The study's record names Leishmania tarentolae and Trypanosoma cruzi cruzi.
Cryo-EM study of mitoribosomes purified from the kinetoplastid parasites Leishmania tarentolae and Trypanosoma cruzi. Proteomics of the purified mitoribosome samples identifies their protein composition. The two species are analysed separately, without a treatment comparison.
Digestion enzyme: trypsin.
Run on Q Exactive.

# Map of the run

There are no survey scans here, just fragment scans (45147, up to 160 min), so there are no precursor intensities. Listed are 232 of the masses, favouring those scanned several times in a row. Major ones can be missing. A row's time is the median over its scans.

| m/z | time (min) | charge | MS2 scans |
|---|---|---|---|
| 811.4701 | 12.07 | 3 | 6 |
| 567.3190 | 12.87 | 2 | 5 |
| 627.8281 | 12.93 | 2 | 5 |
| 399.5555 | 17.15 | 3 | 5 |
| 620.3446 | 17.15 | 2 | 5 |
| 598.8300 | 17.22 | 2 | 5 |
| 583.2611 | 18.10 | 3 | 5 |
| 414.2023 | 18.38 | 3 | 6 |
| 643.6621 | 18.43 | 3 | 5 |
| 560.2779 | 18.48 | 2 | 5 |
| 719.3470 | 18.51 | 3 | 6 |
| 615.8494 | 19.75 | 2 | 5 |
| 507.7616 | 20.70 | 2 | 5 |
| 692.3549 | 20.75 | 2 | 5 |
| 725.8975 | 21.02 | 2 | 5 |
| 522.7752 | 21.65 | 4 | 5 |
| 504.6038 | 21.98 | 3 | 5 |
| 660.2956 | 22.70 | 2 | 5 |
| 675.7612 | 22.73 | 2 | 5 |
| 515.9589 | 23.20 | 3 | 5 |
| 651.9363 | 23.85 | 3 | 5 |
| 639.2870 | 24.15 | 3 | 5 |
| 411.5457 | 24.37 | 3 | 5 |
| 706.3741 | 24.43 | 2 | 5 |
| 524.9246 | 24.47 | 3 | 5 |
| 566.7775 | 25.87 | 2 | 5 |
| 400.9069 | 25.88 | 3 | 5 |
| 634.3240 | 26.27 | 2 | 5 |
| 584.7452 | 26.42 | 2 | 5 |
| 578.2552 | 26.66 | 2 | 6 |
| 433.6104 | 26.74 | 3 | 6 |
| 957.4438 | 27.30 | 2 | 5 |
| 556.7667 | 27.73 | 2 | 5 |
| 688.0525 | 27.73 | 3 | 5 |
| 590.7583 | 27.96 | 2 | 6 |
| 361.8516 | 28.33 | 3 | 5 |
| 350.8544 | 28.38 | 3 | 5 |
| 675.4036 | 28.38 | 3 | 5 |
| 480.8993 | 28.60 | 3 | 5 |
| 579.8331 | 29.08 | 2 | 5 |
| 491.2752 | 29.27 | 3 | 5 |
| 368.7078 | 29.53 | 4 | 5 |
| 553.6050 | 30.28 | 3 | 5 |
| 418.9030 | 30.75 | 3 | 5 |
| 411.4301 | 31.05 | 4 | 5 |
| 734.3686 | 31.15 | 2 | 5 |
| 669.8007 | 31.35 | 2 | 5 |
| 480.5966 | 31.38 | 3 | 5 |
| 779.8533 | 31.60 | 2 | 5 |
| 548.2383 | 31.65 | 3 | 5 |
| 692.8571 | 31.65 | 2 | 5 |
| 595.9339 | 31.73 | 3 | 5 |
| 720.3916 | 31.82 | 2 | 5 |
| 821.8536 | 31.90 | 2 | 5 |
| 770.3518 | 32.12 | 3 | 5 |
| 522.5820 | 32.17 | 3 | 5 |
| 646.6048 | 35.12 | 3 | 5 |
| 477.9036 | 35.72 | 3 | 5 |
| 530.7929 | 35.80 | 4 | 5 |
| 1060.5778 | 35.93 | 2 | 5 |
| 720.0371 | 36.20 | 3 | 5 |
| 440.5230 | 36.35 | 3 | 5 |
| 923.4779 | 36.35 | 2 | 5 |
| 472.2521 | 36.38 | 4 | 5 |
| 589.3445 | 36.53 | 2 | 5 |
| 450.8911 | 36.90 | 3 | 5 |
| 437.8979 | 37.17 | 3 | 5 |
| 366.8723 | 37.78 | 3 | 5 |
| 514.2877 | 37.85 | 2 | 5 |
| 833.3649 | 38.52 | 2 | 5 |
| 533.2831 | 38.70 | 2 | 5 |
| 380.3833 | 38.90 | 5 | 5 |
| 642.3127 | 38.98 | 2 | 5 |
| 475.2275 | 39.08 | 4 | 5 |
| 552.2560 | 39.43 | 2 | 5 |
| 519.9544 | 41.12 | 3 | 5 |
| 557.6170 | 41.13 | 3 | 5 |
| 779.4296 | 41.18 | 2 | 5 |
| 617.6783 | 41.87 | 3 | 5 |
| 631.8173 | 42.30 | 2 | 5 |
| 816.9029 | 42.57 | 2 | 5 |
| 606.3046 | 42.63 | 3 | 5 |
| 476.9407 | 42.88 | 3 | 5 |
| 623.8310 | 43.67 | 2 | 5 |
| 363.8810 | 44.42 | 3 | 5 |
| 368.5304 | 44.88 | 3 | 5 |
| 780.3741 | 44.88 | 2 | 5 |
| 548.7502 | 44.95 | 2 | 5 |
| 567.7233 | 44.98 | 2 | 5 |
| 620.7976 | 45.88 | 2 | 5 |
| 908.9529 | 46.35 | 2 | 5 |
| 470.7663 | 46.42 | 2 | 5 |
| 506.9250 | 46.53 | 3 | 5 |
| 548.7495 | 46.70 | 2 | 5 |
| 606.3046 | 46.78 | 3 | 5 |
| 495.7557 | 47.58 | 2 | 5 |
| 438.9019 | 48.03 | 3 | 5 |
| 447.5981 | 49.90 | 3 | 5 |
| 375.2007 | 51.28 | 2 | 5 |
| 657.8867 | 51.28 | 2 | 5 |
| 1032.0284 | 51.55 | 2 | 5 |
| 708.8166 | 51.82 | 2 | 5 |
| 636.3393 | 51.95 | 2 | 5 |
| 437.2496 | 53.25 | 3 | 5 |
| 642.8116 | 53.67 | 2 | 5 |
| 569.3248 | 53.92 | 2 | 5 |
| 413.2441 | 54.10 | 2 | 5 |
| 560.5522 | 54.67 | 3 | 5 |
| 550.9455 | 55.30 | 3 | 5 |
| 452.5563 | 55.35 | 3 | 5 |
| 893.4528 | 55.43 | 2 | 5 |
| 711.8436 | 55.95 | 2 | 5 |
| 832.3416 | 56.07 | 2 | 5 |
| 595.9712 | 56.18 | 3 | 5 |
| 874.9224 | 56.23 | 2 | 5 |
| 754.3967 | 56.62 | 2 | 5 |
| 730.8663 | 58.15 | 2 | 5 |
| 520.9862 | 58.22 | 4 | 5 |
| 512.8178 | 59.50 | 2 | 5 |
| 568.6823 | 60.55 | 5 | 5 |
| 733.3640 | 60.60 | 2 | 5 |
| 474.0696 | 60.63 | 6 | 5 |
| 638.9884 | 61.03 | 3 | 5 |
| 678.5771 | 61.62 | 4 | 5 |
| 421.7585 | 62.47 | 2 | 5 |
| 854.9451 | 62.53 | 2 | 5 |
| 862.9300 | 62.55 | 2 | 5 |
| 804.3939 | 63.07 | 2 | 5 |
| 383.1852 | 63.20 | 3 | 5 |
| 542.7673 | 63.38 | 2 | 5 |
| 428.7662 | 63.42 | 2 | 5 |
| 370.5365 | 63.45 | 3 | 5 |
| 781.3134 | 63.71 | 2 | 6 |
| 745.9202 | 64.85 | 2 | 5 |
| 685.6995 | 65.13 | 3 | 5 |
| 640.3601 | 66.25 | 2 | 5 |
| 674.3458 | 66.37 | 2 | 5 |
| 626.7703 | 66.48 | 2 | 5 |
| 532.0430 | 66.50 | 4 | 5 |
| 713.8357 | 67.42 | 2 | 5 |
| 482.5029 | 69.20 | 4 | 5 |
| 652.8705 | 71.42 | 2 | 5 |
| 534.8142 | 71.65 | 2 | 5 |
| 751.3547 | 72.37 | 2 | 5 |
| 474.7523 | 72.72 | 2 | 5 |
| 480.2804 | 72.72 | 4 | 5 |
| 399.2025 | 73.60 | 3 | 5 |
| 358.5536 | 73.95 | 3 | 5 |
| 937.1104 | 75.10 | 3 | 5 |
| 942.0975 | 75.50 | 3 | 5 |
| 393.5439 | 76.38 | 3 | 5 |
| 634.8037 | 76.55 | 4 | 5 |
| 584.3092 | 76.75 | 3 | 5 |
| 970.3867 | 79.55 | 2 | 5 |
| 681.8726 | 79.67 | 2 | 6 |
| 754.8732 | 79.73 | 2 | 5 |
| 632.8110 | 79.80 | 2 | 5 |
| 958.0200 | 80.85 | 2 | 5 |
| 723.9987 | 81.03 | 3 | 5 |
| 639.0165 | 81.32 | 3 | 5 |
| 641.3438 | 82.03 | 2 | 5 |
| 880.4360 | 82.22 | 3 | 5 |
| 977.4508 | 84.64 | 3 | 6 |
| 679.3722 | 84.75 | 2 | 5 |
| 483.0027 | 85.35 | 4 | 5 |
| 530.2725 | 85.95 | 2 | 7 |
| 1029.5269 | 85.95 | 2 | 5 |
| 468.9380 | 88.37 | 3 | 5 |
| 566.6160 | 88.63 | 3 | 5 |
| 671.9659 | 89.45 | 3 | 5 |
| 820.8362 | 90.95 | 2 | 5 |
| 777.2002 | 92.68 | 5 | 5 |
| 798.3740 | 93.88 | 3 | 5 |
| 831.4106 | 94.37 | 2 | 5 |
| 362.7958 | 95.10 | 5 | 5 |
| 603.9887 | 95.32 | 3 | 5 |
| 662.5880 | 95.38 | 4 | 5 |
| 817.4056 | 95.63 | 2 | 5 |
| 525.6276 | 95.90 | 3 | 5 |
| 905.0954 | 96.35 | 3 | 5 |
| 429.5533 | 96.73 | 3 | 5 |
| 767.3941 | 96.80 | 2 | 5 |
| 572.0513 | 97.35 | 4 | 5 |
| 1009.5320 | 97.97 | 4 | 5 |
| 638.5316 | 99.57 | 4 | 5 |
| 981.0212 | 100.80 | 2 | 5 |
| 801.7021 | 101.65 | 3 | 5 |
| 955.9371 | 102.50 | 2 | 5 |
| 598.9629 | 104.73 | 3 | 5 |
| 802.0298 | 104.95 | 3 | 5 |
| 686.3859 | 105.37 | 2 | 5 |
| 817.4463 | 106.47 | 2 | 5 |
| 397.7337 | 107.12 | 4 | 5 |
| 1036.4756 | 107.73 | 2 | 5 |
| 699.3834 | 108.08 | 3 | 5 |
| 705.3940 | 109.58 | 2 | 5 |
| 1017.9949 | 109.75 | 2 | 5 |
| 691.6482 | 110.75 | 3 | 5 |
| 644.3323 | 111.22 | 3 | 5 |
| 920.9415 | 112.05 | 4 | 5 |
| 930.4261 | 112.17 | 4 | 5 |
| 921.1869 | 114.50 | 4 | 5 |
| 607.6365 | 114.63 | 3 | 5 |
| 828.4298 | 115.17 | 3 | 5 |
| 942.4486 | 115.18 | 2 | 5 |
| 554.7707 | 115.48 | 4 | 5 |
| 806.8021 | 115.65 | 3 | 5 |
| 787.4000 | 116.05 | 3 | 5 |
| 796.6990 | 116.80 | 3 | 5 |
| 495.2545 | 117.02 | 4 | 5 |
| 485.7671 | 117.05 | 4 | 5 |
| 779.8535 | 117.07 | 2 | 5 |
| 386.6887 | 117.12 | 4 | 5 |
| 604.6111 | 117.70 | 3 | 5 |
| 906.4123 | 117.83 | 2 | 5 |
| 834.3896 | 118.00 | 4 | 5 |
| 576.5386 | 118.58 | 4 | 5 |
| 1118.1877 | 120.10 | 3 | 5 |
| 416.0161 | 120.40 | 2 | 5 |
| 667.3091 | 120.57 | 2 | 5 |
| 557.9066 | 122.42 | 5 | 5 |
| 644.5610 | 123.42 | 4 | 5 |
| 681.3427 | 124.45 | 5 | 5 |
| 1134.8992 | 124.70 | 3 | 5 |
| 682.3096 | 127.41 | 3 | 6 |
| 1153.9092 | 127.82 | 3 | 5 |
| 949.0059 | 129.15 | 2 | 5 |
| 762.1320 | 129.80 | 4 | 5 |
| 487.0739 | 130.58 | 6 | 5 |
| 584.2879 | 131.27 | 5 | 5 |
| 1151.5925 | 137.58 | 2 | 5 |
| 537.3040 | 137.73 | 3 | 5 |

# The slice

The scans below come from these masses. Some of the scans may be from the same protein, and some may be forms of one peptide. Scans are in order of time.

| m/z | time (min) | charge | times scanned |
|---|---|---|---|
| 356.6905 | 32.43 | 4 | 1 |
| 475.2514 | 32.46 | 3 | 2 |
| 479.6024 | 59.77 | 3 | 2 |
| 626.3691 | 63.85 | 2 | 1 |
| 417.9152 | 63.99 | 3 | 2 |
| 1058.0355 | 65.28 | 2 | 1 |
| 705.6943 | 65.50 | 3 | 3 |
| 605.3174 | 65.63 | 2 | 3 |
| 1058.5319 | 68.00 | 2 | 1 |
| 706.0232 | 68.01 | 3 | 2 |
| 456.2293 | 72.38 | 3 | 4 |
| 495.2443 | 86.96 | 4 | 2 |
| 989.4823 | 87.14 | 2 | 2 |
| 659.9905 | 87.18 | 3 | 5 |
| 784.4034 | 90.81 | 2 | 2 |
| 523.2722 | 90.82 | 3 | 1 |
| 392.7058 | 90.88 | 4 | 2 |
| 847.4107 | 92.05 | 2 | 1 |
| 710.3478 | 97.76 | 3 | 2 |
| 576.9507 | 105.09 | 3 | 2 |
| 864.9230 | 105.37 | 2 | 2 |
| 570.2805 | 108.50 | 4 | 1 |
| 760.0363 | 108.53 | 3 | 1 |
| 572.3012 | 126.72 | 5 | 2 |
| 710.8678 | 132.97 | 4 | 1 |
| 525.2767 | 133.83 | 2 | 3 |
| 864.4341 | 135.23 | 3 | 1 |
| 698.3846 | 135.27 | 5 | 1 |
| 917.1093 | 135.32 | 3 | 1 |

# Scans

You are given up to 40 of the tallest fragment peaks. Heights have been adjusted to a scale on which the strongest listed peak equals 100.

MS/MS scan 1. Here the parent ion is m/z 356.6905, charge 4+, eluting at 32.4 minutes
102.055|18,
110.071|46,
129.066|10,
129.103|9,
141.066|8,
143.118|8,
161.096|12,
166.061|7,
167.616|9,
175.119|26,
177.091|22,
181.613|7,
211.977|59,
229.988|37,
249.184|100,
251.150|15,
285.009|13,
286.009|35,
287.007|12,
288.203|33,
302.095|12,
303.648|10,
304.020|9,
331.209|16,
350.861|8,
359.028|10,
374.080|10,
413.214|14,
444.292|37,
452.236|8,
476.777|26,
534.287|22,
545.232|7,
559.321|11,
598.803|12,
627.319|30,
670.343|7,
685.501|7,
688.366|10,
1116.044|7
Labelled peaks: immonium E at 102.06 | immonium H at 110.07 | a2 at 143.12 | y1 at 175.12 | internal-GED at 302.10 | y3 at 331.21 | y4 at 444.29 | y8^2 at 476.78 | y9^2 at 534.29 | y10^2 at 598.80 | y11^2 at 627.32
Possible peptides: {"VAGEDSRHQIGVR": 0.99}
Protein: Ribosomal protein S9 (C4B63_16g106, A0A2V2VLI4, Trypanosoma cruzi)

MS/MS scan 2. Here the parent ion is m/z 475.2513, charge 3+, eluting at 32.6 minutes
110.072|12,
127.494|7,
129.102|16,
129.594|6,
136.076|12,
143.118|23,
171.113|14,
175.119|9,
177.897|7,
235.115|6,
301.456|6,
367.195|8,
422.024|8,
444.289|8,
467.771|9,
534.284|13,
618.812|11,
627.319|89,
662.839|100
The same neutral mass as scan 1, at another charge and at about the same time. Recurring here: that scan's y1, y4, y9^2 and y11^2.
Labelled peaks: immonium H at 110.07 | a2 at 143.12 | b2 at 171.11 | y1 at 175.12 | y4 at 444.29 | y8-H2O^2 at 467.77 | y9^2 at 534.28 | y11-NH3^2 at 618.81 | y11^2 at 627.32 | y12^2 at 662.84
Possible peptides: {"VAGEDSRHQIGVR": 0.90}
Protein: Ribosomal protein S9 (C4B63_16g106, A0A2V2VLI4, Trypanosoma cruzi)

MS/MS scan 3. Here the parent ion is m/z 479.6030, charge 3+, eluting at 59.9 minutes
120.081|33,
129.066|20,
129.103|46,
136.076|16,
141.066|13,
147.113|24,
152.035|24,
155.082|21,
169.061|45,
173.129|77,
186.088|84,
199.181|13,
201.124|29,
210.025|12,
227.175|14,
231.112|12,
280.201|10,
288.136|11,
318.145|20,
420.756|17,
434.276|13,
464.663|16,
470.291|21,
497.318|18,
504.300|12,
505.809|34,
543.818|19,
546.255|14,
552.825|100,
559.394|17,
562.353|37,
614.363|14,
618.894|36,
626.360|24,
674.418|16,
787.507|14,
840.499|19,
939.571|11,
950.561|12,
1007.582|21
Labelled peaks: immonium F at 120.08 | y1-H2O at 129.10 | immonium Y at 136.08 | y1 at 147.11 | internal-PG at 155.08 | b2-NH3 at 169.06 | b2 at 186.09 | y5^2 at 280.20 | internal-PGY at 318.15 | y9^2 at 504.30 | y10-H2O^2 at 543.82 | internal-PGYLD at 546.26 | y10^2 at 552.83 | y5 at 559.39 | y11^2 at 626.36 | y6 at 674.42 | y7 at 787.51 | y8 at 950.56 | y9 at 1007.58
Possible peptides: {"GQFPGYLDGKKVK": 0.99}
Protein: Ribosomal protein S9 (C4B63_16g106, A0A2V2VLI4, Trypanosoma cruzi)

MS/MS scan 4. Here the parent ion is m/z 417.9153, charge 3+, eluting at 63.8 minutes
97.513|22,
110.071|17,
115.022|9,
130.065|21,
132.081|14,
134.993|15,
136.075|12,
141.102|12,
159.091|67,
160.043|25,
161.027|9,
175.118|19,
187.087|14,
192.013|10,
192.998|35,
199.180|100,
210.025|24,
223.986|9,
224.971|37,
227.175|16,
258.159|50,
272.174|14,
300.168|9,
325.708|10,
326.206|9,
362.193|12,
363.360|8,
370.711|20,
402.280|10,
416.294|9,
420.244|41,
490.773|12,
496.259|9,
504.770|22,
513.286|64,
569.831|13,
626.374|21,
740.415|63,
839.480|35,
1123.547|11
Labelled peaks: immonium H at 110.07 | immonium W at 159.09 | y1 at 175.12 | a2 at 199.18 | b2 at 227.18 | internal-LW-CO at 272.17 | internal-LW at 300.17 | y6-NH3^2 at 362.19 | y6^2 at 370.71 | y3 at 402.28 | y7^2 at 420.24 | y8-NH3^2 at 504.77 | y8^2 at 513.29 | y9^2 at 569.83 | b5 at 626.37 | y6 at 740.42 | y7 at 839.48
Possible peptides: {"LLWVNSHVKR": 0.99}
Protein: Ribosomal protein S9 (C4B63_16g106, A0A2V2VLI4, Trypanosoma cruzi)

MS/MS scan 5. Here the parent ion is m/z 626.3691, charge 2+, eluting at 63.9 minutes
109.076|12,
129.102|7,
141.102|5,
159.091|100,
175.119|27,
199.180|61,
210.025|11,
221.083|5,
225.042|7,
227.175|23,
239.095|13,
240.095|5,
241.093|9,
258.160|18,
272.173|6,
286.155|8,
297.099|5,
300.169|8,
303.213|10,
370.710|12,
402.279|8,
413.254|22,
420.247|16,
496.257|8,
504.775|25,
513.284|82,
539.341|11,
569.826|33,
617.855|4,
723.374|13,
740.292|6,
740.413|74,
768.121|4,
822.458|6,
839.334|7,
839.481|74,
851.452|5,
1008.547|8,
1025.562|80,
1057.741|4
The same neutral mass as scan 4, at another charge and at about the same time. The peaks in common include scan 4's y1, y3, y6, y6^2, y7, y7^2, y8^2 and y9^2.
Labelled peaks: immonium W at 159.09 | y1 at 175.12 | a2 at 199.18 | b2 at 227.18 | internal-WV-CO at 258.16 | internal-LW-CO at 272.17 | internal-WV at 286.16 | internal-LW at 300.17 | y2 at 303.21 | y6^2 at 370.71 | y3 at 402.28 | b3 at 413.25 | y7^2 at 420.25 | y8-NH3^2 at 504.78 | y8^2 at 513.28 | y4 at 539.34 | y9^2 at 569.83 | precursor-NH3^2 at 617.86 | y6 at 740.41 | y7-NH3 at 822.46 | y7 at 839.48 | y8 at 1025.56
Possible peptides: {"LLWVNSHVKR": 0.99}
Protein: Ribosomal protein S9 (C4B63_16g106, A0A2V2VLI4, Trypanosoma cruzi)

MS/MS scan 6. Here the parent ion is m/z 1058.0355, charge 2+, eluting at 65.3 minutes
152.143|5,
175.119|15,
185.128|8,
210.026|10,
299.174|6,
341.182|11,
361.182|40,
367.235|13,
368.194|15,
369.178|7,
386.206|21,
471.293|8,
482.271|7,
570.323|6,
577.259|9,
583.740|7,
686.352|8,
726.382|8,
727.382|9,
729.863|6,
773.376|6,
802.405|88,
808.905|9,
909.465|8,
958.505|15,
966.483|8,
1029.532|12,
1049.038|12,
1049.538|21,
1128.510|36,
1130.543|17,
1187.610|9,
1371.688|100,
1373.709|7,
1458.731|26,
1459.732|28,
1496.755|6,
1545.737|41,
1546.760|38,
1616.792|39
Labelled peaks: y1 at 175.12 | b2 at 185.13 | b3 at 299.17 | y3 at 361.18 | b4-H2O at 368.19 | b4-NH3 at 369.18 | b4 at 386.21 | b6 at 570.32 | y5 at 577.26 | y14^2 at 686.35 | b8-H2O at 726.38 | y15^2 at 729.86 | y16^2 at 773.38 | y7 at 802.41 | y17^2 at 808.91 | y9 at 958.51 | y10 at 1029.53 | precursor-H2O^2 at 1049.04 | precursor-NH3^2 at 1049.54 | y12 at 1187.61 | y14 at 1371.69 | y15 at 1458.73 | y15 13C at 1459.73 | y16 at 1545.74 | y17 at 1616.79
Possible peptides: {"LANSLASSPSGTAGVPKTDGER": 0.99}
Protein: Ribosomal protein S9 (C4B63_16g106, A0A2V2VLI4, Trypanosoma cruzi)

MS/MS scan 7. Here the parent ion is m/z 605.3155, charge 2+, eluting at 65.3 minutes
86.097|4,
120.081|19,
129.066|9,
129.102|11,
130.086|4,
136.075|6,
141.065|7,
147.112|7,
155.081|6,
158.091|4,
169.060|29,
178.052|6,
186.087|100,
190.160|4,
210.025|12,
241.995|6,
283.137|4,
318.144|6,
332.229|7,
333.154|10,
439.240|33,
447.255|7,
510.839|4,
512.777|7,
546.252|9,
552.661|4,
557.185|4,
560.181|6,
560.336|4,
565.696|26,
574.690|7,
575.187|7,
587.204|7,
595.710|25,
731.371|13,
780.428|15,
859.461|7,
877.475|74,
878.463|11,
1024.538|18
Compared with scan 3, this peptide measures about 227.17 Da lighter. The peaks in common include that scan's b2 and y1. Moved by the same mass, divided by the ion's charge: scan 3's y5 to 332.23 (y3 here), y6 to 447.26 (y4 here), y7 to 560.34 (y5 here), y9 to 780.43 (y7 here), y10^2 to 439.24 (y8^2 here).
Labelled peaks: immonium L/I at 86.10 | immonium F at 120.08 | y1-H2O at 129.10 | y1-NH3 at 130.09 | immonium Y at 136.08 | y1 at 147.11 | internal-PG at 155.08 | a2 at 158.09 | b2-NH3 at 169.06 | b2 at 186.09 | internal-PGY at 318.14 | y3 at 332.23 | b3 at 333.15 | y8^2 at 439.24 | y4 at 447.26 | y9^2 at 512.78 | internal-PGYLD at 546.25 | y5 at 560.34 | y7 at 780.43 | y8-H2O at 859.46 | y8 at 877.48 | y9 at 1024.54
Possible peptides: {"GQFPGYLDGKK": 0.99}
Protein: Ribosomal protein S9 (C4B63_16g106, A0A2V2VLI4, Trypanosoma cruzi)

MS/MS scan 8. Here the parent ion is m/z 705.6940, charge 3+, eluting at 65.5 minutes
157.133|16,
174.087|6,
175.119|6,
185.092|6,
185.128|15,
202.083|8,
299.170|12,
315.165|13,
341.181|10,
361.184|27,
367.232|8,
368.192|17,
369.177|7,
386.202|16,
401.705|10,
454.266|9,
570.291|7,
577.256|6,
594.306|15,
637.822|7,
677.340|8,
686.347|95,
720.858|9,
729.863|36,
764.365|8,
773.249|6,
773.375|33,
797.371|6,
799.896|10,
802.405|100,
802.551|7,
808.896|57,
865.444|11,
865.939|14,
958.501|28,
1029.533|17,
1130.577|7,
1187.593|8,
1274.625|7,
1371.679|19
Same neutral mass as scan 6, at another charge and at about the same time. Shared peaks include scan 6's y9, y10, y12, y14, y14^2, y15^2, y16^2 and y17^2.
Labelled peaks: a2 at 157.13 | internal-NS-CO at 174.09 | y1 at 175.12 | internal-SP at 185.09 | b2 at 185.13 | internal-NS at 202.08 | b3 at 299.17 | internal-NSL at 315.17 | y3 at 361.18 | b4-H2O at 368.19 | b4-NH3 at 369.18 | b4 at 386.20 | y7^2 at 401.71 | y5 at 577.26 | y12^2 at 594.31 | y13^2 at 637.82 | y14-H2O^2 at 677.34 | y14^2 at 686.35 | y15-H2O^2 at 720.86 | y15^2 at 729.86 | y16-H2O^2 at 764.37 | y16^2 at 773.38 | y17-H2O^2 at 799.90 | y7 at 802.41 | y17^2 at 808.90 | y18^2 at 865.44 | y18^2 13C at 865.94 | y9 at 958.50 | y10 at 1029.53 | y11 at 1130.58 | y12 at 1187.59 | y13 at 1274.63 | y14 at 1371.68
Possible peptides: {"LANSLASSPSGTAGVPKTDGER": 0.99}
Protein: Ribosomal protein S9 (C4B63_16g106, A0A2V2VLI4, Trypanosoma cruzi)

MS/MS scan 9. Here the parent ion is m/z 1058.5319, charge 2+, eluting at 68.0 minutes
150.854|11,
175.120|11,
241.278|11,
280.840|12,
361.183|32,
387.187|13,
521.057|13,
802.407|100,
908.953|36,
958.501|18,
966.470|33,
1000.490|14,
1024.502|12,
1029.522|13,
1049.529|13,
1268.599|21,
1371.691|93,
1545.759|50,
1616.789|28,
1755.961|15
Compared with scan 8, the neutral mass is about 0.99 Da heavier. Shared peaks include that scan's y1, y3, y7, y9, y10 and y14. Moved by the same mass: scan 8's b4 to 387.19.
Labelled peaks: y1 at 175.12 | y3 at 361.18 | b4 at 387.19 | y7 at 802.41 | y19^2 at 908.95 | y9 at 958.50 | y20^2 at 966.47 | y10 at 1029.52 | precursor-H2O^2 at 1049.53 | y14 at 1371.69 | y16 at 1545.76 | y17 at 1616.79
Possible peptides: {"LAN(deam)SLASSPSGTAGVPKTDGER": 0.90}
Protein: Ribosomal protein S9 (C4B63_16g106, A0A2V2VLI4, Trypanosoma cruzi)

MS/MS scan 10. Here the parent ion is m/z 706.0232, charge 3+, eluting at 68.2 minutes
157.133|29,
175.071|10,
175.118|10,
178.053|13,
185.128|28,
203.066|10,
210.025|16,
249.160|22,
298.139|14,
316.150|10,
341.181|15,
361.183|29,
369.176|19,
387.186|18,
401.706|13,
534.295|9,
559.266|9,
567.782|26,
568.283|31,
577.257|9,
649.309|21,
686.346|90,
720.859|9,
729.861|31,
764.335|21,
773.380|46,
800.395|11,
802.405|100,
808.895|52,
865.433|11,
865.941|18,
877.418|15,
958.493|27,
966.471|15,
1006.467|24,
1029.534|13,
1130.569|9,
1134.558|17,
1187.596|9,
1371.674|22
Same neutral mass as scan 9, in a different charge state and at about the same time. Recurring here: that scan's b4, y1, y3, y7, y9, y10, y14 and y20^2.
Labelled peaks: a2 at 157.13 | internal-SS at 175.07 | y1 at 175.12 | b2 at 185.13 | internal-N(deam)S at 203.07 | internal-N(deam)SL-H2O at 298.14 | internal-N(deam)SL at 316.15 | y3 at 361.18 | b4-H2O at 369.18 | b4 at 387.19 | y7^2 at 401.71 | y5 at 577.26 | y14^2 at 686.35 | y15-H2O^2 at 720.86 | y15^2 at 729.86 | y16^2 at 773.38 | y7 at 802.41 | y17^2 at 808.90 | y18^2 at 865.43 | y18^2 13C at 865.94 | y9 at 958.49 | y20^2 at 966.47 | y10 at 1029.53 | y11 at 1130.57 | y12 at 1187.60 | y14 at 1371.67
Possible peptides: {"LAN(deam)SLASSPSGTAGVPKTDGER": 0.95}
Protein: Ribosomal protein S9 (C4B63_16g106, A0A2V2VLI4, Trypanosoma cruzi)

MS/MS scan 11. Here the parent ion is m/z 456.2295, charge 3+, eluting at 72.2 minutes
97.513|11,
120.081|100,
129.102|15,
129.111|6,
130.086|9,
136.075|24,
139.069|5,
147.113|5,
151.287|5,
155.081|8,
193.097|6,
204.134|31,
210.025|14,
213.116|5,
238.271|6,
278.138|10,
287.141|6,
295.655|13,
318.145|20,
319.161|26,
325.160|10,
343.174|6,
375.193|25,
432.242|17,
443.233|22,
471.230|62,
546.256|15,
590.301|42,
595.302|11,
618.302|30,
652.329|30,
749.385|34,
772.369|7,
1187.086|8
Labelled peaks: immonium F at 120.08 | y1-H2O at 129.10 | y1-NH3 at 130.09 | immonium Y at 136.08 | y1 at 147.11 | internal-PG at 155.08 | y2 at 204.13 | internal-PGY at 318.15 | y3 at 319.16 | b3-H2O at 325.16 | b3 at 343.17 | y7^2 at 375.19 | y4 at 432.24 | a4 at 443.23 | b4 at 471.23 | internal-PGYLD at 546.26 | a5 at 590.30 | y5 at 595.30 | b5 at 618.30 | y6 at 652.33 | y7 at 749.39 | b7 at 772.37
Possible peptides: {"ERGQFPGYLDGK": 0.99}
Protein: Ribosomal protein S9 (C4B63_16g106, A0A2V2VLI4, Trypanosoma cruzi)

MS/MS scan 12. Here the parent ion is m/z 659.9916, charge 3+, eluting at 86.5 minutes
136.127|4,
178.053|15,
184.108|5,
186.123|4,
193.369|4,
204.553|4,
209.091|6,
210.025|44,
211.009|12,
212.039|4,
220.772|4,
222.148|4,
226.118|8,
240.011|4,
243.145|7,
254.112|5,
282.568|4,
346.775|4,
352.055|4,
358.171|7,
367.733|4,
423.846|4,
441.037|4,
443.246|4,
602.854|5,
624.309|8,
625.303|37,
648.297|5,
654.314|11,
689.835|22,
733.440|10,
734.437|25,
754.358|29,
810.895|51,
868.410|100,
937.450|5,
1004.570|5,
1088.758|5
Labelled peaks: b2-NH3 at 226.12 | b2 at 243.15 | b3 at 358.17 | y10^2 at 624.31 | precursor-NH3^3 at 654.31 | y11^2 at 689.84 | y12^2 at 754.36 | y13^2 at 810.90 | y14^2 at 868.41
Possible peptides: {"NKDIEMSIEEESLRER": 0.90}
Protein: Ribosomal protein S9 (C4B63_16g106, A0A2V2VLI4, Trypanosoma cruzi)

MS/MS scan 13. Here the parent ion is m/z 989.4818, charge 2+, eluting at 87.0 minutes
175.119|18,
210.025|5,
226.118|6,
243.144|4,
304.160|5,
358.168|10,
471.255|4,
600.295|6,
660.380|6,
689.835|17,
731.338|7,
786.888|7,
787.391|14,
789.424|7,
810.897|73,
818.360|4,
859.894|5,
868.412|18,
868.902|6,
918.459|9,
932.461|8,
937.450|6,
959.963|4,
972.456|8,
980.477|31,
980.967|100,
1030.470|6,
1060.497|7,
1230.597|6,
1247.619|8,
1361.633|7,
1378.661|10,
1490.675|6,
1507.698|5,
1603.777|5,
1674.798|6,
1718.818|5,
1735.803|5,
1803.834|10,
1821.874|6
The same neutral mass as scan 12, at another charge and at about the same time. Recurring here: scan 12's b2, b3, y11^2, y13^2 and y14^2.
Labelled peaks: y1 at 175.12 | b2-NH3 at 226.12 | b2 at 243.14 | y2 at 304.16 | b3 at 358.17 | b4 at 471.26 | b5 at 600.30 | y5 at 660.38 | y11^2 at 689.84 | b6 at 731.34 | y6 at 789.42 | y13^2 at 810.90 | b7 at 818.36 | y14-NH3^2 at 859.89 | y14^2 at 868.41 | y7 at 918.46 | y15^2 at 932.46 | precursor-H2O^2 at 980.48 | precursor-NH3^2 at 980.97 | y8-NH3 at 1030.47 | b9 at 1060.50 | y10-NH3 at 1230.60 | y10 at 1247.62 | y11-NH3 at 1361.63 | y11 at 1378.66 | y12-NH3 at 1490.68 | y12 at 1507.70 | y13-NH3 at 1603.78 | b14 at 1674.80 | y14 at 1735.80 | b15 at 1803.83
Possible peptides: {"NKDIEMSIEEESLRER": 0.99}
Protein: Ribosomal protein S9 (C4B63_16g106, A0A2V2VLI4, Trypanosoma cruzi)

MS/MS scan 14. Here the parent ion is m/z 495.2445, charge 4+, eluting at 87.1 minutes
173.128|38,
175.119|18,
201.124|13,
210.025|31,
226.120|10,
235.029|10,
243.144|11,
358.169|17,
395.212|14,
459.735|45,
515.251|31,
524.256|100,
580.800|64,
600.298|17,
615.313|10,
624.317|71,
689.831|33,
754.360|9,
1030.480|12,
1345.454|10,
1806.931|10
The same neutral mass as scan 13, in a different charge state and at about the same time. The peaks in common include scan 13's b2, b3, b5, y1 and y11^2.
Labelled peaks: internal-SI-CO at 173.13 | y1 at 175.12 | internal-SI at 201.12 | b2-NH3 at 226.12 | b2 at 243.14 | b3 at 358.17 | y6^2 at 395.21 | y7^2 at 459.74 | y8-H2O^2 at 515.25 | y8^2 at 524.26 | y9^2 at 580.80 | b5 at 600.30 | y10-H2O^2 at 615.31 | y10^2 at 624.32 | y11^2 at 689.83 | y12^2 at 754.36 | y8-NH3 at 1030.48
Possible peptides: {"NKDIEMSIEEESLRER": 0.99}
Protein: Ribosomal protein S9 (C4B63_16g106, A0A2V2VLI4, Trypanosoma cruzi)

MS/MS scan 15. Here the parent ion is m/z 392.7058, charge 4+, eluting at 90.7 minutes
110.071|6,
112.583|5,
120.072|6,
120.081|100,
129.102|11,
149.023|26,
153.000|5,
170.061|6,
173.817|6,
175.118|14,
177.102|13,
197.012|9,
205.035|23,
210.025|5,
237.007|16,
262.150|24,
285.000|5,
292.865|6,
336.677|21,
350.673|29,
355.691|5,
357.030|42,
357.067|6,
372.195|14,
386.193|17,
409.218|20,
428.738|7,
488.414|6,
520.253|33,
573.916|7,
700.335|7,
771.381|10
Labelled peaks: immonium H at 110.07 | immonium F at 120.08 | y1 at 175.12 | a2 at 177.10 | y2 at 262.15 | b6^2 at 350.67 | b7^2 at 386.19 | y3 at 409.22 | y4-NH3 at 520.25 | b6 at 700.34 | b7 at 771.38
Possible peptides: {"GFKTEHALFQFSR": 0.90}
Protein: Ribosomal protein S9 (C4B63_16g106, A0A2V2VLI4, Trypanosoma cruzi)

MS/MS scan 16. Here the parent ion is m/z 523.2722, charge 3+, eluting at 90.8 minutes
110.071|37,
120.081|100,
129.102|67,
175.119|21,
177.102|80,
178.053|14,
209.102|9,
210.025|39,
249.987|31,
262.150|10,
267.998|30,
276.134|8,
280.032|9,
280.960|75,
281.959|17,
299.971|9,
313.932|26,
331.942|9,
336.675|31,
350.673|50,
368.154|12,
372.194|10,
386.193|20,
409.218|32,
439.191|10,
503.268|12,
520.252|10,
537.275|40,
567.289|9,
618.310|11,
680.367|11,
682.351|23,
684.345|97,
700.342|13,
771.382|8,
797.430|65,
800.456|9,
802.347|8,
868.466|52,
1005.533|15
The same neutral mass as scan 15, in a different charge state and at about the same time. Recurring here: that scan's b6, b6^2, b7, b7^2, y1, y2 and y3.
Labelled peaks: immonium H at 110.07 | immonium F at 120.08 | y1 at 175.12 | a2 at 177.10 | internal-HA at 209.10 | y2 at 262.15 | internal-FQ at 276.13 | b6^2 at 350.67 | internal-TEH at 368.15 | b7^2 at 386.19 | y3 at 409.22 | internal-TEHA at 439.19 | y8^2 at 503.27 | y4-NH3 at 520.25 | y4 at 537.28 | y10^2 at 618.31 | y11^2 at 682.35 | y5 at 684.35 | b6 at 700.34 | b7 at 771.38 | y6 at 797.43 | y7 at 868.47 | y8 at 1005.53
Possible peptides: {"GFKTEHALFQFSR": 0.99}
Protein: Ribosomal protein S9 (C4B63_16g106, A0A2V2VLI4, Trypanosoma cruzi)

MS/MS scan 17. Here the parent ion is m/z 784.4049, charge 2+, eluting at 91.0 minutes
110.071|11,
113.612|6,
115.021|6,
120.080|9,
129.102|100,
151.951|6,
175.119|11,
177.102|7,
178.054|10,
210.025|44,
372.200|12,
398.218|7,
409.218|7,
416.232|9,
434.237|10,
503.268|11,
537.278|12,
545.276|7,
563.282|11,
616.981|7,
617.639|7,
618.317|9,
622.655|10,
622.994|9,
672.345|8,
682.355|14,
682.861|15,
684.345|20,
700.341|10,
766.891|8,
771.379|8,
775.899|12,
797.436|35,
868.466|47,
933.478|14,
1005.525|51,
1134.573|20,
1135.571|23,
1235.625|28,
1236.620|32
The same neutral mass as scan 16, in a different charge state and at about the same time. The peaks in common include that scan's y4, y5, y6, y7, y8, y8^2, y10^2 and y11^2.
Labelled peaks: immonium H at 110.07 | immonium F at 120.08 | y1 at 175.12 | a2 at 177.10 | y3 at 409.22 | b4-H2O at 416.23 | b4 at 434.24 | y8^2 at 503.27 | y4 at 537.28 | b5-H2O at 545.28 | b5 at 563.28 | y10^2 at 618.32 | a6 at 672.35 | y11^2 at 682.36 | y11^2 13C at 682.86 | y5 at 684.35 | b6 at 700.34 | b7 at 771.38 | precursor-NH3^2 at 775.90 | y6 at 797.44 | y7 at 868.47 | y8 at 1005.53 | y9 at 1134.57 | y9 13C at 1135.57 | y10 at 1235.63 | y10 13C at 1236.62
Possible peptides: {"GFKTEHALFQFSR": 0.99}
Protein: Ribosomal protein S9 (C4B63_16g106, A0A2V2VLI4, Trypanosoma cruzi)

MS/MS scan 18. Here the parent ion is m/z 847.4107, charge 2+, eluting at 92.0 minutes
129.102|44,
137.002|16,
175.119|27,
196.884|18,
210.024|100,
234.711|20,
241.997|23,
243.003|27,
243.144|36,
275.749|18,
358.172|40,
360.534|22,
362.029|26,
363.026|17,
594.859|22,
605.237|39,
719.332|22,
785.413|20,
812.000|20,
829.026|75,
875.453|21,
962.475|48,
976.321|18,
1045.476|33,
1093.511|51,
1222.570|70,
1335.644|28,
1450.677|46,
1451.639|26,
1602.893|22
Labelled peaks: y1 at 175.12 | b2 at 243.14 | b3 at 358.17 | y7 at 875.45 | y8 at 962.48 | y9 at 1093.51 | y10 at 1222.57 | y11 at 1335.64 | y12 at 1450.68
Possible peptides: {"NKDIEMSIEEESLR selected as M+1": 0.99}
Protein: Ribosomal protein S9 (C4B63_16g106, A0A2V2VLI4, Trypanosoma cruzi)

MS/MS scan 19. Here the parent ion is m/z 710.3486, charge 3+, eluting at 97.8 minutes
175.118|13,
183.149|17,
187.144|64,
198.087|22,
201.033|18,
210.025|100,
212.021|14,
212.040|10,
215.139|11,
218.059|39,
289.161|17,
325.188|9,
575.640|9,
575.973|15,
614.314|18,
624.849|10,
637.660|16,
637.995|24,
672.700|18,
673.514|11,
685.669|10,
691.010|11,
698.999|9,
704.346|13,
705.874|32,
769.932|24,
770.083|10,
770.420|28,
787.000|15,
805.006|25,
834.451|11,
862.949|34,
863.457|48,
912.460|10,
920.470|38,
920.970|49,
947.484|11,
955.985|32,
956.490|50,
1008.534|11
Labelled peaks: y1 at 175.12 | b2 at 218.06 | y2 at 289.16 | y16^3 at 637.66 | y16^3 13C at 638.00 | precursor-NH3^3 at 704.35 | y11^2 at 705.87 | y12^2 at 769.93 | y13^2 at 834.45 | y14^2 at 862.95 | y14^2 13C at 863.46 | y15^2 at 920.47 | y15^2 13C at 920.97 | y16-NH3^2 at 947.48 | y16^2 at 955.99 | y16^2 13C at 956.49
Possible peptides: {"GC(cam)ADGEKYQFTALLRENR selected as M+1": 0.90}
Protein: Ribosomal protein S9 (C4B63_16g106, A0A2V2VLI4, Trypanosoma cruzi)

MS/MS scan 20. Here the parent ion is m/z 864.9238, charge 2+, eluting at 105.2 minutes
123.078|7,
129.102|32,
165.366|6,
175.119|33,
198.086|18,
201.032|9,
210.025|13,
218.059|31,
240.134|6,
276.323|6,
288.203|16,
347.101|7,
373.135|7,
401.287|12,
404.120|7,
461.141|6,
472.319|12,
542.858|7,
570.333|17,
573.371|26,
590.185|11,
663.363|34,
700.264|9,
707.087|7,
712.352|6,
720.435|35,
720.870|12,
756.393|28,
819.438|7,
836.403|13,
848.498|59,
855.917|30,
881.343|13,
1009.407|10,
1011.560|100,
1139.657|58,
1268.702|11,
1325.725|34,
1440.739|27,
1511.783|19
Labelled peaks: y1 at 175.12 | b2 at 218.06 | y2 at 288.20 | internal-C(cam)AD at 347.10 | internal-ADGE at 373.14 | y3 at 401.29 | b4 at 404.12 | b5 at 461.14 | y4 at 472.32 | y9^2 at 570.33 | y5 at 573.37 | b6 at 590.19 | y11^2 at 663.36 | b7-H2O at 700.26 | y12-NH3^2 at 712.35 | y6 at 720.44 | y12^2 at 720.87 | y13^2 at 756.39 | y14^2 at 836.40 | y7 at 848.50 | precursor-H2O^2 at 855.92 | b8 at 881.34 | b9 at 1009.41 | y8 at 1011.56 | y9 at 1139.66 | y10 at 1268.70 | y11 at 1325.73 | y12 at 1440.74 | y13 at 1511.78
Possible peptides: {"GC(cam)ADGEKYQFTALLR": 0.99}
Protein: Ribosomal protein S9 (C4B63_16g106, A0A2V2VLI4, Trypanosoma cruzi)

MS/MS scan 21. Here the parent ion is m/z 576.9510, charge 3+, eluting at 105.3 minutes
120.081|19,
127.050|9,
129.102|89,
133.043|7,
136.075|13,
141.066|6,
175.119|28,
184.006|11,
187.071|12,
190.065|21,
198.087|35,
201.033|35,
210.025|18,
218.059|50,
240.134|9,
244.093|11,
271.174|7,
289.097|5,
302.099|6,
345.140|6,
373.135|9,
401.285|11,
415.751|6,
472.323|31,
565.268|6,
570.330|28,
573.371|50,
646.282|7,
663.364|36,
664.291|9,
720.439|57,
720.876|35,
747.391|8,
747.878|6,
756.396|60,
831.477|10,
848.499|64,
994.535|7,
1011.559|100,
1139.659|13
The same neutral mass as scan 20, in a different charge state and at about the same time. Recurring here: that scan's y6, y7, y8, y9, y9^2, y11^2, y12^2 and y13^2.
Labelled peaks: immonium F at 120.08 | immonium C(cam) at 133.04 | immonium Y at 136.08 | y1 at 175.12 | internal-AD at 187.07 | a2 at 190.07 | b2 at 218.06 | internal-ADG at 244.09 | y2-NH3 at 271.17 | b3 at 289.10 | internal-DGE at 302.10 | internal-ADGE at 373.14 | y3 at 401.29 | y7-H2O^2 at 415.75 | y4 at 472.32 | y9^2 at 570.33 | y5 at 573.37 | y11^2 at 663.36 | y6 at 720.44 | y12^2 at 720.88 | y13-H2O^2 at 747.39 | y13-NH3^2 at 747.88 | y13^2 at 756.40 | y7-NH3 at 831.48 | y7 at 848.50 | y8-NH3 at 994.54 | y8 at 1011.56 | y9 at 1139.66
Possible peptides: {"GC(cam)ADGEKYQFTALLR": 0.99}
Protein: Ribosomal protein S9 (C4B63_16g106, A0A2V2VLI4, Trypanosoma cruzi)

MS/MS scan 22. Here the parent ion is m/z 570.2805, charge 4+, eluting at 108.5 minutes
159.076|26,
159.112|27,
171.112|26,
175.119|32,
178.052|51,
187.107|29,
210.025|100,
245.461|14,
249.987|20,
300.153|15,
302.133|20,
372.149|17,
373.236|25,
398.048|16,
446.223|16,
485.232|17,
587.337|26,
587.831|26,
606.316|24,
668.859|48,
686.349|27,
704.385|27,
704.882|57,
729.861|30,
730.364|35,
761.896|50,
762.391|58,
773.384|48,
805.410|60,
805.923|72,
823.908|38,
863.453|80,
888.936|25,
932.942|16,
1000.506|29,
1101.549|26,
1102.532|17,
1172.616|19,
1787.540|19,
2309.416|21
Labelled peaks: b2 at 171.11 | y1 at 175.12 | b3 at 300.15 | internal-GENA at 372.15 | b5 at 485.23 | y4 at 606.32 | y12^2 at 686.35 | y13^2 at 729.86 | y13^2 13C at 730.36 | y14^2 at 773.38 | y15^2 at 823.91 | y7 at 863.45 | y16-NH3^2 at 888.94 | y17^2 at 932.94 | y8 at 1000.51 | y9 at 1101.55 | y10 at 1172.62
Possible peptides: {"LGENAFTSSAQATHGSLFHFR": 0.99}
Protein: Ribosomal protein S9 (C4B63_16g106, A0A2V2VLI4, Trypanosoma cruzi)

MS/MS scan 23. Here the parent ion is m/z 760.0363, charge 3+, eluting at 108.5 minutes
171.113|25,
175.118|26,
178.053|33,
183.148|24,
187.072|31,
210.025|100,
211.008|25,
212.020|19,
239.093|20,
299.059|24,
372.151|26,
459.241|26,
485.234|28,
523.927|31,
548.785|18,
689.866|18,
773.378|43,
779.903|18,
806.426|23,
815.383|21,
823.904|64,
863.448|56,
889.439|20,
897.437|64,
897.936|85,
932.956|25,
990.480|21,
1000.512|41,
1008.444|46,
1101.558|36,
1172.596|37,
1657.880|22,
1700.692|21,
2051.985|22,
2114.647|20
The same neutral mass as scan 22, at another charge and at about the same time. Recurring here: that scan's y1, y7, y8, y9, y10, y14^2, y15^2 and y17^2.
Labelled peaks: b2 at 171.11 | y1 at 175.12 | internal-GE at 187.07 | internal-GENA at 372.15 | y3 at 459.24 | b5 at 485.23 | y14^2 at 773.38 | y6 at 806.43 | y15-NH3^2 at 815.38 | y15^2 at 823.90 | y7 at 863.45 | y16^2 at 897.44 | y16^2 13C at 897.94 | y17^2 at 932.96 | y8 at 1000.51 | y9 at 1101.56 | y10 at 1172.60
Possible peptides: {"LGENAFTSSAQATHGSLFHFR": 0.99}
Protein: Ribosomal protein S9 (C4B63_16g106, A0A2V2VLI4, Trypanosoma cruzi)

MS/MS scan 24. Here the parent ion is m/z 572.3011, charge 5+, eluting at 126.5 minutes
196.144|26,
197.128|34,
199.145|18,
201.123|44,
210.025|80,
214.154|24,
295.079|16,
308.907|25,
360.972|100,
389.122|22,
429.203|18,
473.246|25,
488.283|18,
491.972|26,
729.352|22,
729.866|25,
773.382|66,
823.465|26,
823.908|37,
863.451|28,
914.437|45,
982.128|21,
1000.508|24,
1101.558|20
Against scan 22, this peptide measures about 579.38 Da heavier. Recurring here: scan 22's y7, y8, y9, y13^2, y14^2 and y15^2.
Labelled peaks: a2 at 214.15 | b9-H2O^2 at 488.28 | y13^2 at 729.87 | y14^2 at 773.38 | y15^2 at 823.91 | y7 at 863.45 | y8 at 1000.51 | y9 at 1101.56
Possible peptides: {"QLPLKLGENAFTSSAQATHGSLFHFR": 0.60}
Protein: Ribosomal protein S9 (C4B63_16g106, A0A2V2VLI4, Trypanosoma cruzi), if the peptide is right

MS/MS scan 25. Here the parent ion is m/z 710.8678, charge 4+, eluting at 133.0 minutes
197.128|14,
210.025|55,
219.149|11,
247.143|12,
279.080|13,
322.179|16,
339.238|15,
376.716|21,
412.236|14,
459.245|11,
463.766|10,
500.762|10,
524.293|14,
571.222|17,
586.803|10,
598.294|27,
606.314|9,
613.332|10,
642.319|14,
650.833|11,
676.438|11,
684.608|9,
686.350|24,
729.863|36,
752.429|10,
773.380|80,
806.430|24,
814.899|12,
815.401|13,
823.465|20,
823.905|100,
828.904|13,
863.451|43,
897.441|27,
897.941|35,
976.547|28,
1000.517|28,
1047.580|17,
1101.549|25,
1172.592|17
Compared with scan 22, the neutral mass is about 562.35 Da heavier. Shared peaks include that scan's y7, y8, y9, y10, y12^2, y13^2, y14^2 and y15^2. Shifted by that mass: that scan's b5 to 1047.58 (b10 here).
Labelled peaks: a2 at 197.13 | b3 at 322.18 | internal-PLK at 339.24 | y3 at 459.25 | y8^2 at 500.76 | b10^2 at 524.29 | y10^2 at 586.80 | y4 at 606.31 | y11-NH3^2 at 642.32 | y11^2 at 650.83 | b6 at 676.44 | y12^2 at 686.35 | y13^2 at 729.86 | y14^2 at 773.38 | y6 at 806.43 | y15-H2O^2 at 814.90 | y15-NH3^2 at 815.40 | y15^2 at 823.91 | y7 at 863.45 | y16^2 at 897.44 | y16^2 13C at 897.94 | b9 at 976.55 | y8 at 1000.52 | b10 at 1047.58 | y9 at 1101.55 | y10 at 1172.59
Possible peptides: {"(pyro)-QLPLKLGENAFTSSAQATHGSLFHFR": 0.99}
Protein: Ribosomal protein S9 (C4B63_16g106, A0A2V2VLI4, Trypanosoma cruzi)

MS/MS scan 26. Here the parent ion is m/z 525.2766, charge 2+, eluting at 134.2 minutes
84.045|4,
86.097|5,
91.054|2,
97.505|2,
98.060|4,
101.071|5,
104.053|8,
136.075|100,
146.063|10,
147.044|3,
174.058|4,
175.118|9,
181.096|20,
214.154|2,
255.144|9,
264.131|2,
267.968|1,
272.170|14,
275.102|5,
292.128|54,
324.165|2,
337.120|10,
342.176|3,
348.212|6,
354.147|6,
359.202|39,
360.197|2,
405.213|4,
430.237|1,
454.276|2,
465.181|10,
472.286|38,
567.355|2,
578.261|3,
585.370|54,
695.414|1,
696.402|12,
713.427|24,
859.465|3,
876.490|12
Labelled peaks: immonium Q-NH3 at 84.05 | immonium L/I at 86.10 | immonium Q at 101.07 | immonium M at 104.05 | immonium Y at 136.08 | a1 at 146.06 | b1 at 174.06 | y1 at 175.12 | y2-NH3 at 255.14 | internal-YQ-CO at 264.13 | y2 at 272.17 | internal-YQ at 292.13 | b2 at 337.12 | y3-NH3 at 342.18 | y6-H2O^2 at 348.21 | y3 at 359.20 | internal-YQL at 405.21 | y7-NH3^2 at 430.24 | y4-H2O at 454.28 | b3 at 465.18 | y4 at 472.29 | y5-H2O at 567.36 | b4 at 578.26 | y5 at 585.37 | y6-H2O at 695.41 | y6-NH3 at 696.40 | y6 at 713.43 | y7-NH3 at 859.47 | y7 at 876.49
Possible peptides: {"(ac)-MYQLLSPR": 0.99}
Protein: Ribosomal protein S9 (C4B63_16g106, A0A2V2VLI4, Trypanosoma cruzi)

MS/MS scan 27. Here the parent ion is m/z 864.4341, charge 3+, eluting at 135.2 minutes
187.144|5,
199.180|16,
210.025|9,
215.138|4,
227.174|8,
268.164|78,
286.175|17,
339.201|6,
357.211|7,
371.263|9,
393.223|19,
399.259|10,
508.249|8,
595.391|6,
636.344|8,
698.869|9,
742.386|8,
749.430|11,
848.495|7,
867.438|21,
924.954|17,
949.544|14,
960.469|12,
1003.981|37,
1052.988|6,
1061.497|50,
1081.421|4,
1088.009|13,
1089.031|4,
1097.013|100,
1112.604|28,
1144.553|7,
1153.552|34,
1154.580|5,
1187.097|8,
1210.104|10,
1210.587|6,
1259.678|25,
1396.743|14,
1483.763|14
Labelled peaks: internal-TL-CO at 187.14 | internal-LI-CO at 199.18 | internal-TL at 215.14 | internal-LI at 227.17 | b3-H2O at 268.16 | b3 at 286.18 | internal-LKD at 357.21 | a4 at 371.26 | y3 at 393.22 | b4 at 399.26 | y4 at 508.25 | y5 at 636.34 | y11^2 at 698.87 | y12^2 at 742.39 | y6 at 749.43 | y7 at 848.50 | y14^2 at 867.44 | y15^2 at 924.95 | y8 at 949.54 | y16^2 at 960.47 | y17^2 at 1003.98 | y18-NH3^2 at 1052.99 | y18^2 at 1061.50 | y19-H2O^2 at 1088.01 | y19^2 at 1097.01 | y9 at 1112.60 | y20-H2O^2 at 1144.55 | y20^2 at 1153.55 | y21^2 at 1210.10 | y10 at 1259.68 | y11 at 1396.74 | y12 at 1483.76
Possible peptides: {"ATLIADSADSYSHFYTVLKDFAR": 0.50, "ATLLADSADSYSHFYTVLKDFAR": 0.50}
Leucine and isoleucine cannot be told apart here.
Protein: Ribosomal protein S9 (C4B63_16g106, A0A2V2VLI4, Trypanosoma cruzi)

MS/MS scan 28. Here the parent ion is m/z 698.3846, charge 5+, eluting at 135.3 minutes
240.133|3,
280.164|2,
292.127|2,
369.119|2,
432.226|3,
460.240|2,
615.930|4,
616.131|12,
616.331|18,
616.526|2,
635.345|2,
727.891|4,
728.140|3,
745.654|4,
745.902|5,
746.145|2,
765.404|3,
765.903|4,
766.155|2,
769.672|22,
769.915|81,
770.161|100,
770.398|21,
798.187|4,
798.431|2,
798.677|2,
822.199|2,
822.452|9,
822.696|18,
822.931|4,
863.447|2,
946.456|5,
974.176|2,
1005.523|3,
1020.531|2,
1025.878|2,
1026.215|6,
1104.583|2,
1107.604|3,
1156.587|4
Labelled peaks: none
Possible peptides: not identified

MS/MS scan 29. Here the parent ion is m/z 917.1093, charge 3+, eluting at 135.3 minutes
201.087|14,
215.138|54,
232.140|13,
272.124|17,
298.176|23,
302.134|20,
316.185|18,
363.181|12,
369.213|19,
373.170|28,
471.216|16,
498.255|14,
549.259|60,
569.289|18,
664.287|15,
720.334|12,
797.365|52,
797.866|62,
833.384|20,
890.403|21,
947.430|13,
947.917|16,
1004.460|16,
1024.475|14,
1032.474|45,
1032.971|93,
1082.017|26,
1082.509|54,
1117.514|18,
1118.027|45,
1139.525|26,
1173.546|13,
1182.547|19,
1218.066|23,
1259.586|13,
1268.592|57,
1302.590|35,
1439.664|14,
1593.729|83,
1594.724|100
Labelled peaks: internal-AE at 201.09 | b2 at 215.14 | y2 at 232.14 | internal-AEA at 272.12 | b3-H2O at 298.18 | internal-TAE at 302.13 | b3 at 316.19 | y3 at 363.18 | b4-H2O at 369.21 | internal-TAEA at 373.17 | b5-H2O at 498.26 | y4 at 549.26 | b6-H2O at 569.29 | y5 at 664.29 | y11^2 at 720.33 | y13^2 at 797.37 | y13^2 13C at 797.87 | y16^2 at 947.43 | y18^2 at 1032.47 | y18^2 13C at 1032.97 | y19^2 at 1082.02 | y19^2 13C at 1082.51 | y20^2 at 1117.51 | y9 at 1139.53 | y21-NH3^2 at 1173.55 | b23^2 at 1259.59 | y10 at 1302.59 | y11 at 1439.66 | y13 at 1593.73 | y13 13C at 1594.72
Possible peptides: {"TITAEAVGLDNAPGHYTNFLDWMGR": 0.99}
Protein: Ribosomal protein S9 (C4B63_16g106, A0A2V2VLI4, Trypanosoma cruzi)

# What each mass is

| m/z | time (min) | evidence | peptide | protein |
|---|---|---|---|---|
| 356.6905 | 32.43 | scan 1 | VAGEDSRHQIGVR | Ribosomal protein S9 (A0A2V2VLI4) |
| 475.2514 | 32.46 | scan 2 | VAGEDSRHQIGVR | Ribosomal protein S9 (A0A2V2VLI4) |
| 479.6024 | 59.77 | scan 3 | GQFPGYLDGKKVK | Ribosomal protein S9 (A0A2V2VLI4) |
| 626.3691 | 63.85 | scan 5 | LLWVNSHVKR | Ribosomal protein S9 (A0A2V2VLI4) |
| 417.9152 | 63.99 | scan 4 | LLWVNSHVKR | Ribosomal protein S9 (A0A2V2VLI4) |
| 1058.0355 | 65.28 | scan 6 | LANSLASSPSGTAGVPKTDGER | Ribosomal protein S9 (A0A2V2VLI4) |
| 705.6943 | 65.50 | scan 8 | LANSLASSPSGTAGVPKTDGER | Ribosomal protein S9 (A0A2V2VLI4) |
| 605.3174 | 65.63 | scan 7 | GQFPGYLDGKK | Ribosomal protein S9 (A0A2V2VLI4) |
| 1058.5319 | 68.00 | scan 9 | LAN(deam)SLASSPSGTAGVPKTDGER | Ribosomal protein S9 (A0A2V2VLI4) |
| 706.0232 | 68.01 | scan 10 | LAN(deam)SLASSPSGTAGVPKTDGER | Ribosomal protein S9 (A0A2V2VLI4) |
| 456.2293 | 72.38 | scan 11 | ERGQFPGYLDGK | Ribosomal protein S9 (A0A2V2VLI4) |
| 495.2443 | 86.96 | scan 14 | NKDIEMSIEEESLRER | Ribosomal protein S9 (A0A2V2VLI4) |
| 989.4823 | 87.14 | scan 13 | NKDIEMSIEEESLRER | Ribosomal protein S9 (A0A2V2VLI4) |
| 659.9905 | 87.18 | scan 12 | NKDIEMSIEEESLRER | Ribosomal protein S9 (A0A2V2VLI4) |
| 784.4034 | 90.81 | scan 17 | GFKTEHALFQFSR | Ribosomal protein S9 (A0A2V2VLI4) |
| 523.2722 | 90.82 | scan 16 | GFKTEHALFQFSR | Ribosomal protein S9 (A0A2V2VLI4) |
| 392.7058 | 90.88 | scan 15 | GFKTEHALFQFSR | Ribosomal protein S9 (A0A2V2VLI4) |
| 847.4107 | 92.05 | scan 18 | NKDIEMSIEEESLR selected as M+1 | Ribosomal protein S9 (A0A2V2VLI4) |
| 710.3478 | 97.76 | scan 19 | GC(cam)ADGEKYQFTALLRENR selected as M+1 | Ribosomal protein S9 (A0A2V2VLI4) |
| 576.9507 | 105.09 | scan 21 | GC(cam)ADGEKYQFTALLR | Ribosomal protein S9 (A0A2V2VLI4) |
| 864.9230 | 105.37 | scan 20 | GC(cam)ADGEKYQFTALLR | Ribosomal protein S9 (A0A2V2VLI4) |
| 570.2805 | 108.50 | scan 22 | LGENAFTSSAQATHGSLFHFR | Ribosomal protein S9 (A0A2V2VLI4) |
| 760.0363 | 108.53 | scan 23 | LGENAFTSSAQATHGSLFHFR | Ribosomal protein S9 (A0A2V2VLI4) |
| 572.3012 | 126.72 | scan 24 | QLPLKLGENAFTSSAQATHGSLFHFR (uncertain) | Ribosomal protein S9 (A0A2V2VLI4), if the peptide is right |
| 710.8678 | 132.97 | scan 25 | (pyro)-QLPLKLGENAFTSSAQATHGSLFHFR | Ribosomal protein S9 (A0A2V2VLI4) |
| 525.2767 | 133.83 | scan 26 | (ac)-MYQLLSPR | Ribosomal protein S9 (A0A2V2VLI4) |
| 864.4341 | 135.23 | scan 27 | ATLIADSADSYSHFYTVLKDFAR (I or L uncertain) | Ribosomal protein S9 (A0A2V2VLI4) |
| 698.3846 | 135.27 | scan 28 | not assigned | - |
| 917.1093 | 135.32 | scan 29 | TITAEAVGLDNAPGHYTNFLDWMGR | Ribosomal protein S9 (A0A2V2VLI4) |

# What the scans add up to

- Scans 1, 2, 3, 4, 5, 6, 7, 8, 9, 10, 11, 12, 13, 14, 15, 16, 17, 18, 19, 20, 21, 22, 23, 25, 26, 27 and 29: 16 peptides of Ribosomal protein S9 (C4B63_16g106, A0A2V2VLI4, Trypanosoma cruzi). These scans cover residues 1-8, 18-91, 196-220, 226-238, 259-281, 283-295, 312-329 and 425-439 of its 445 residues. Scan 24 may belong here too.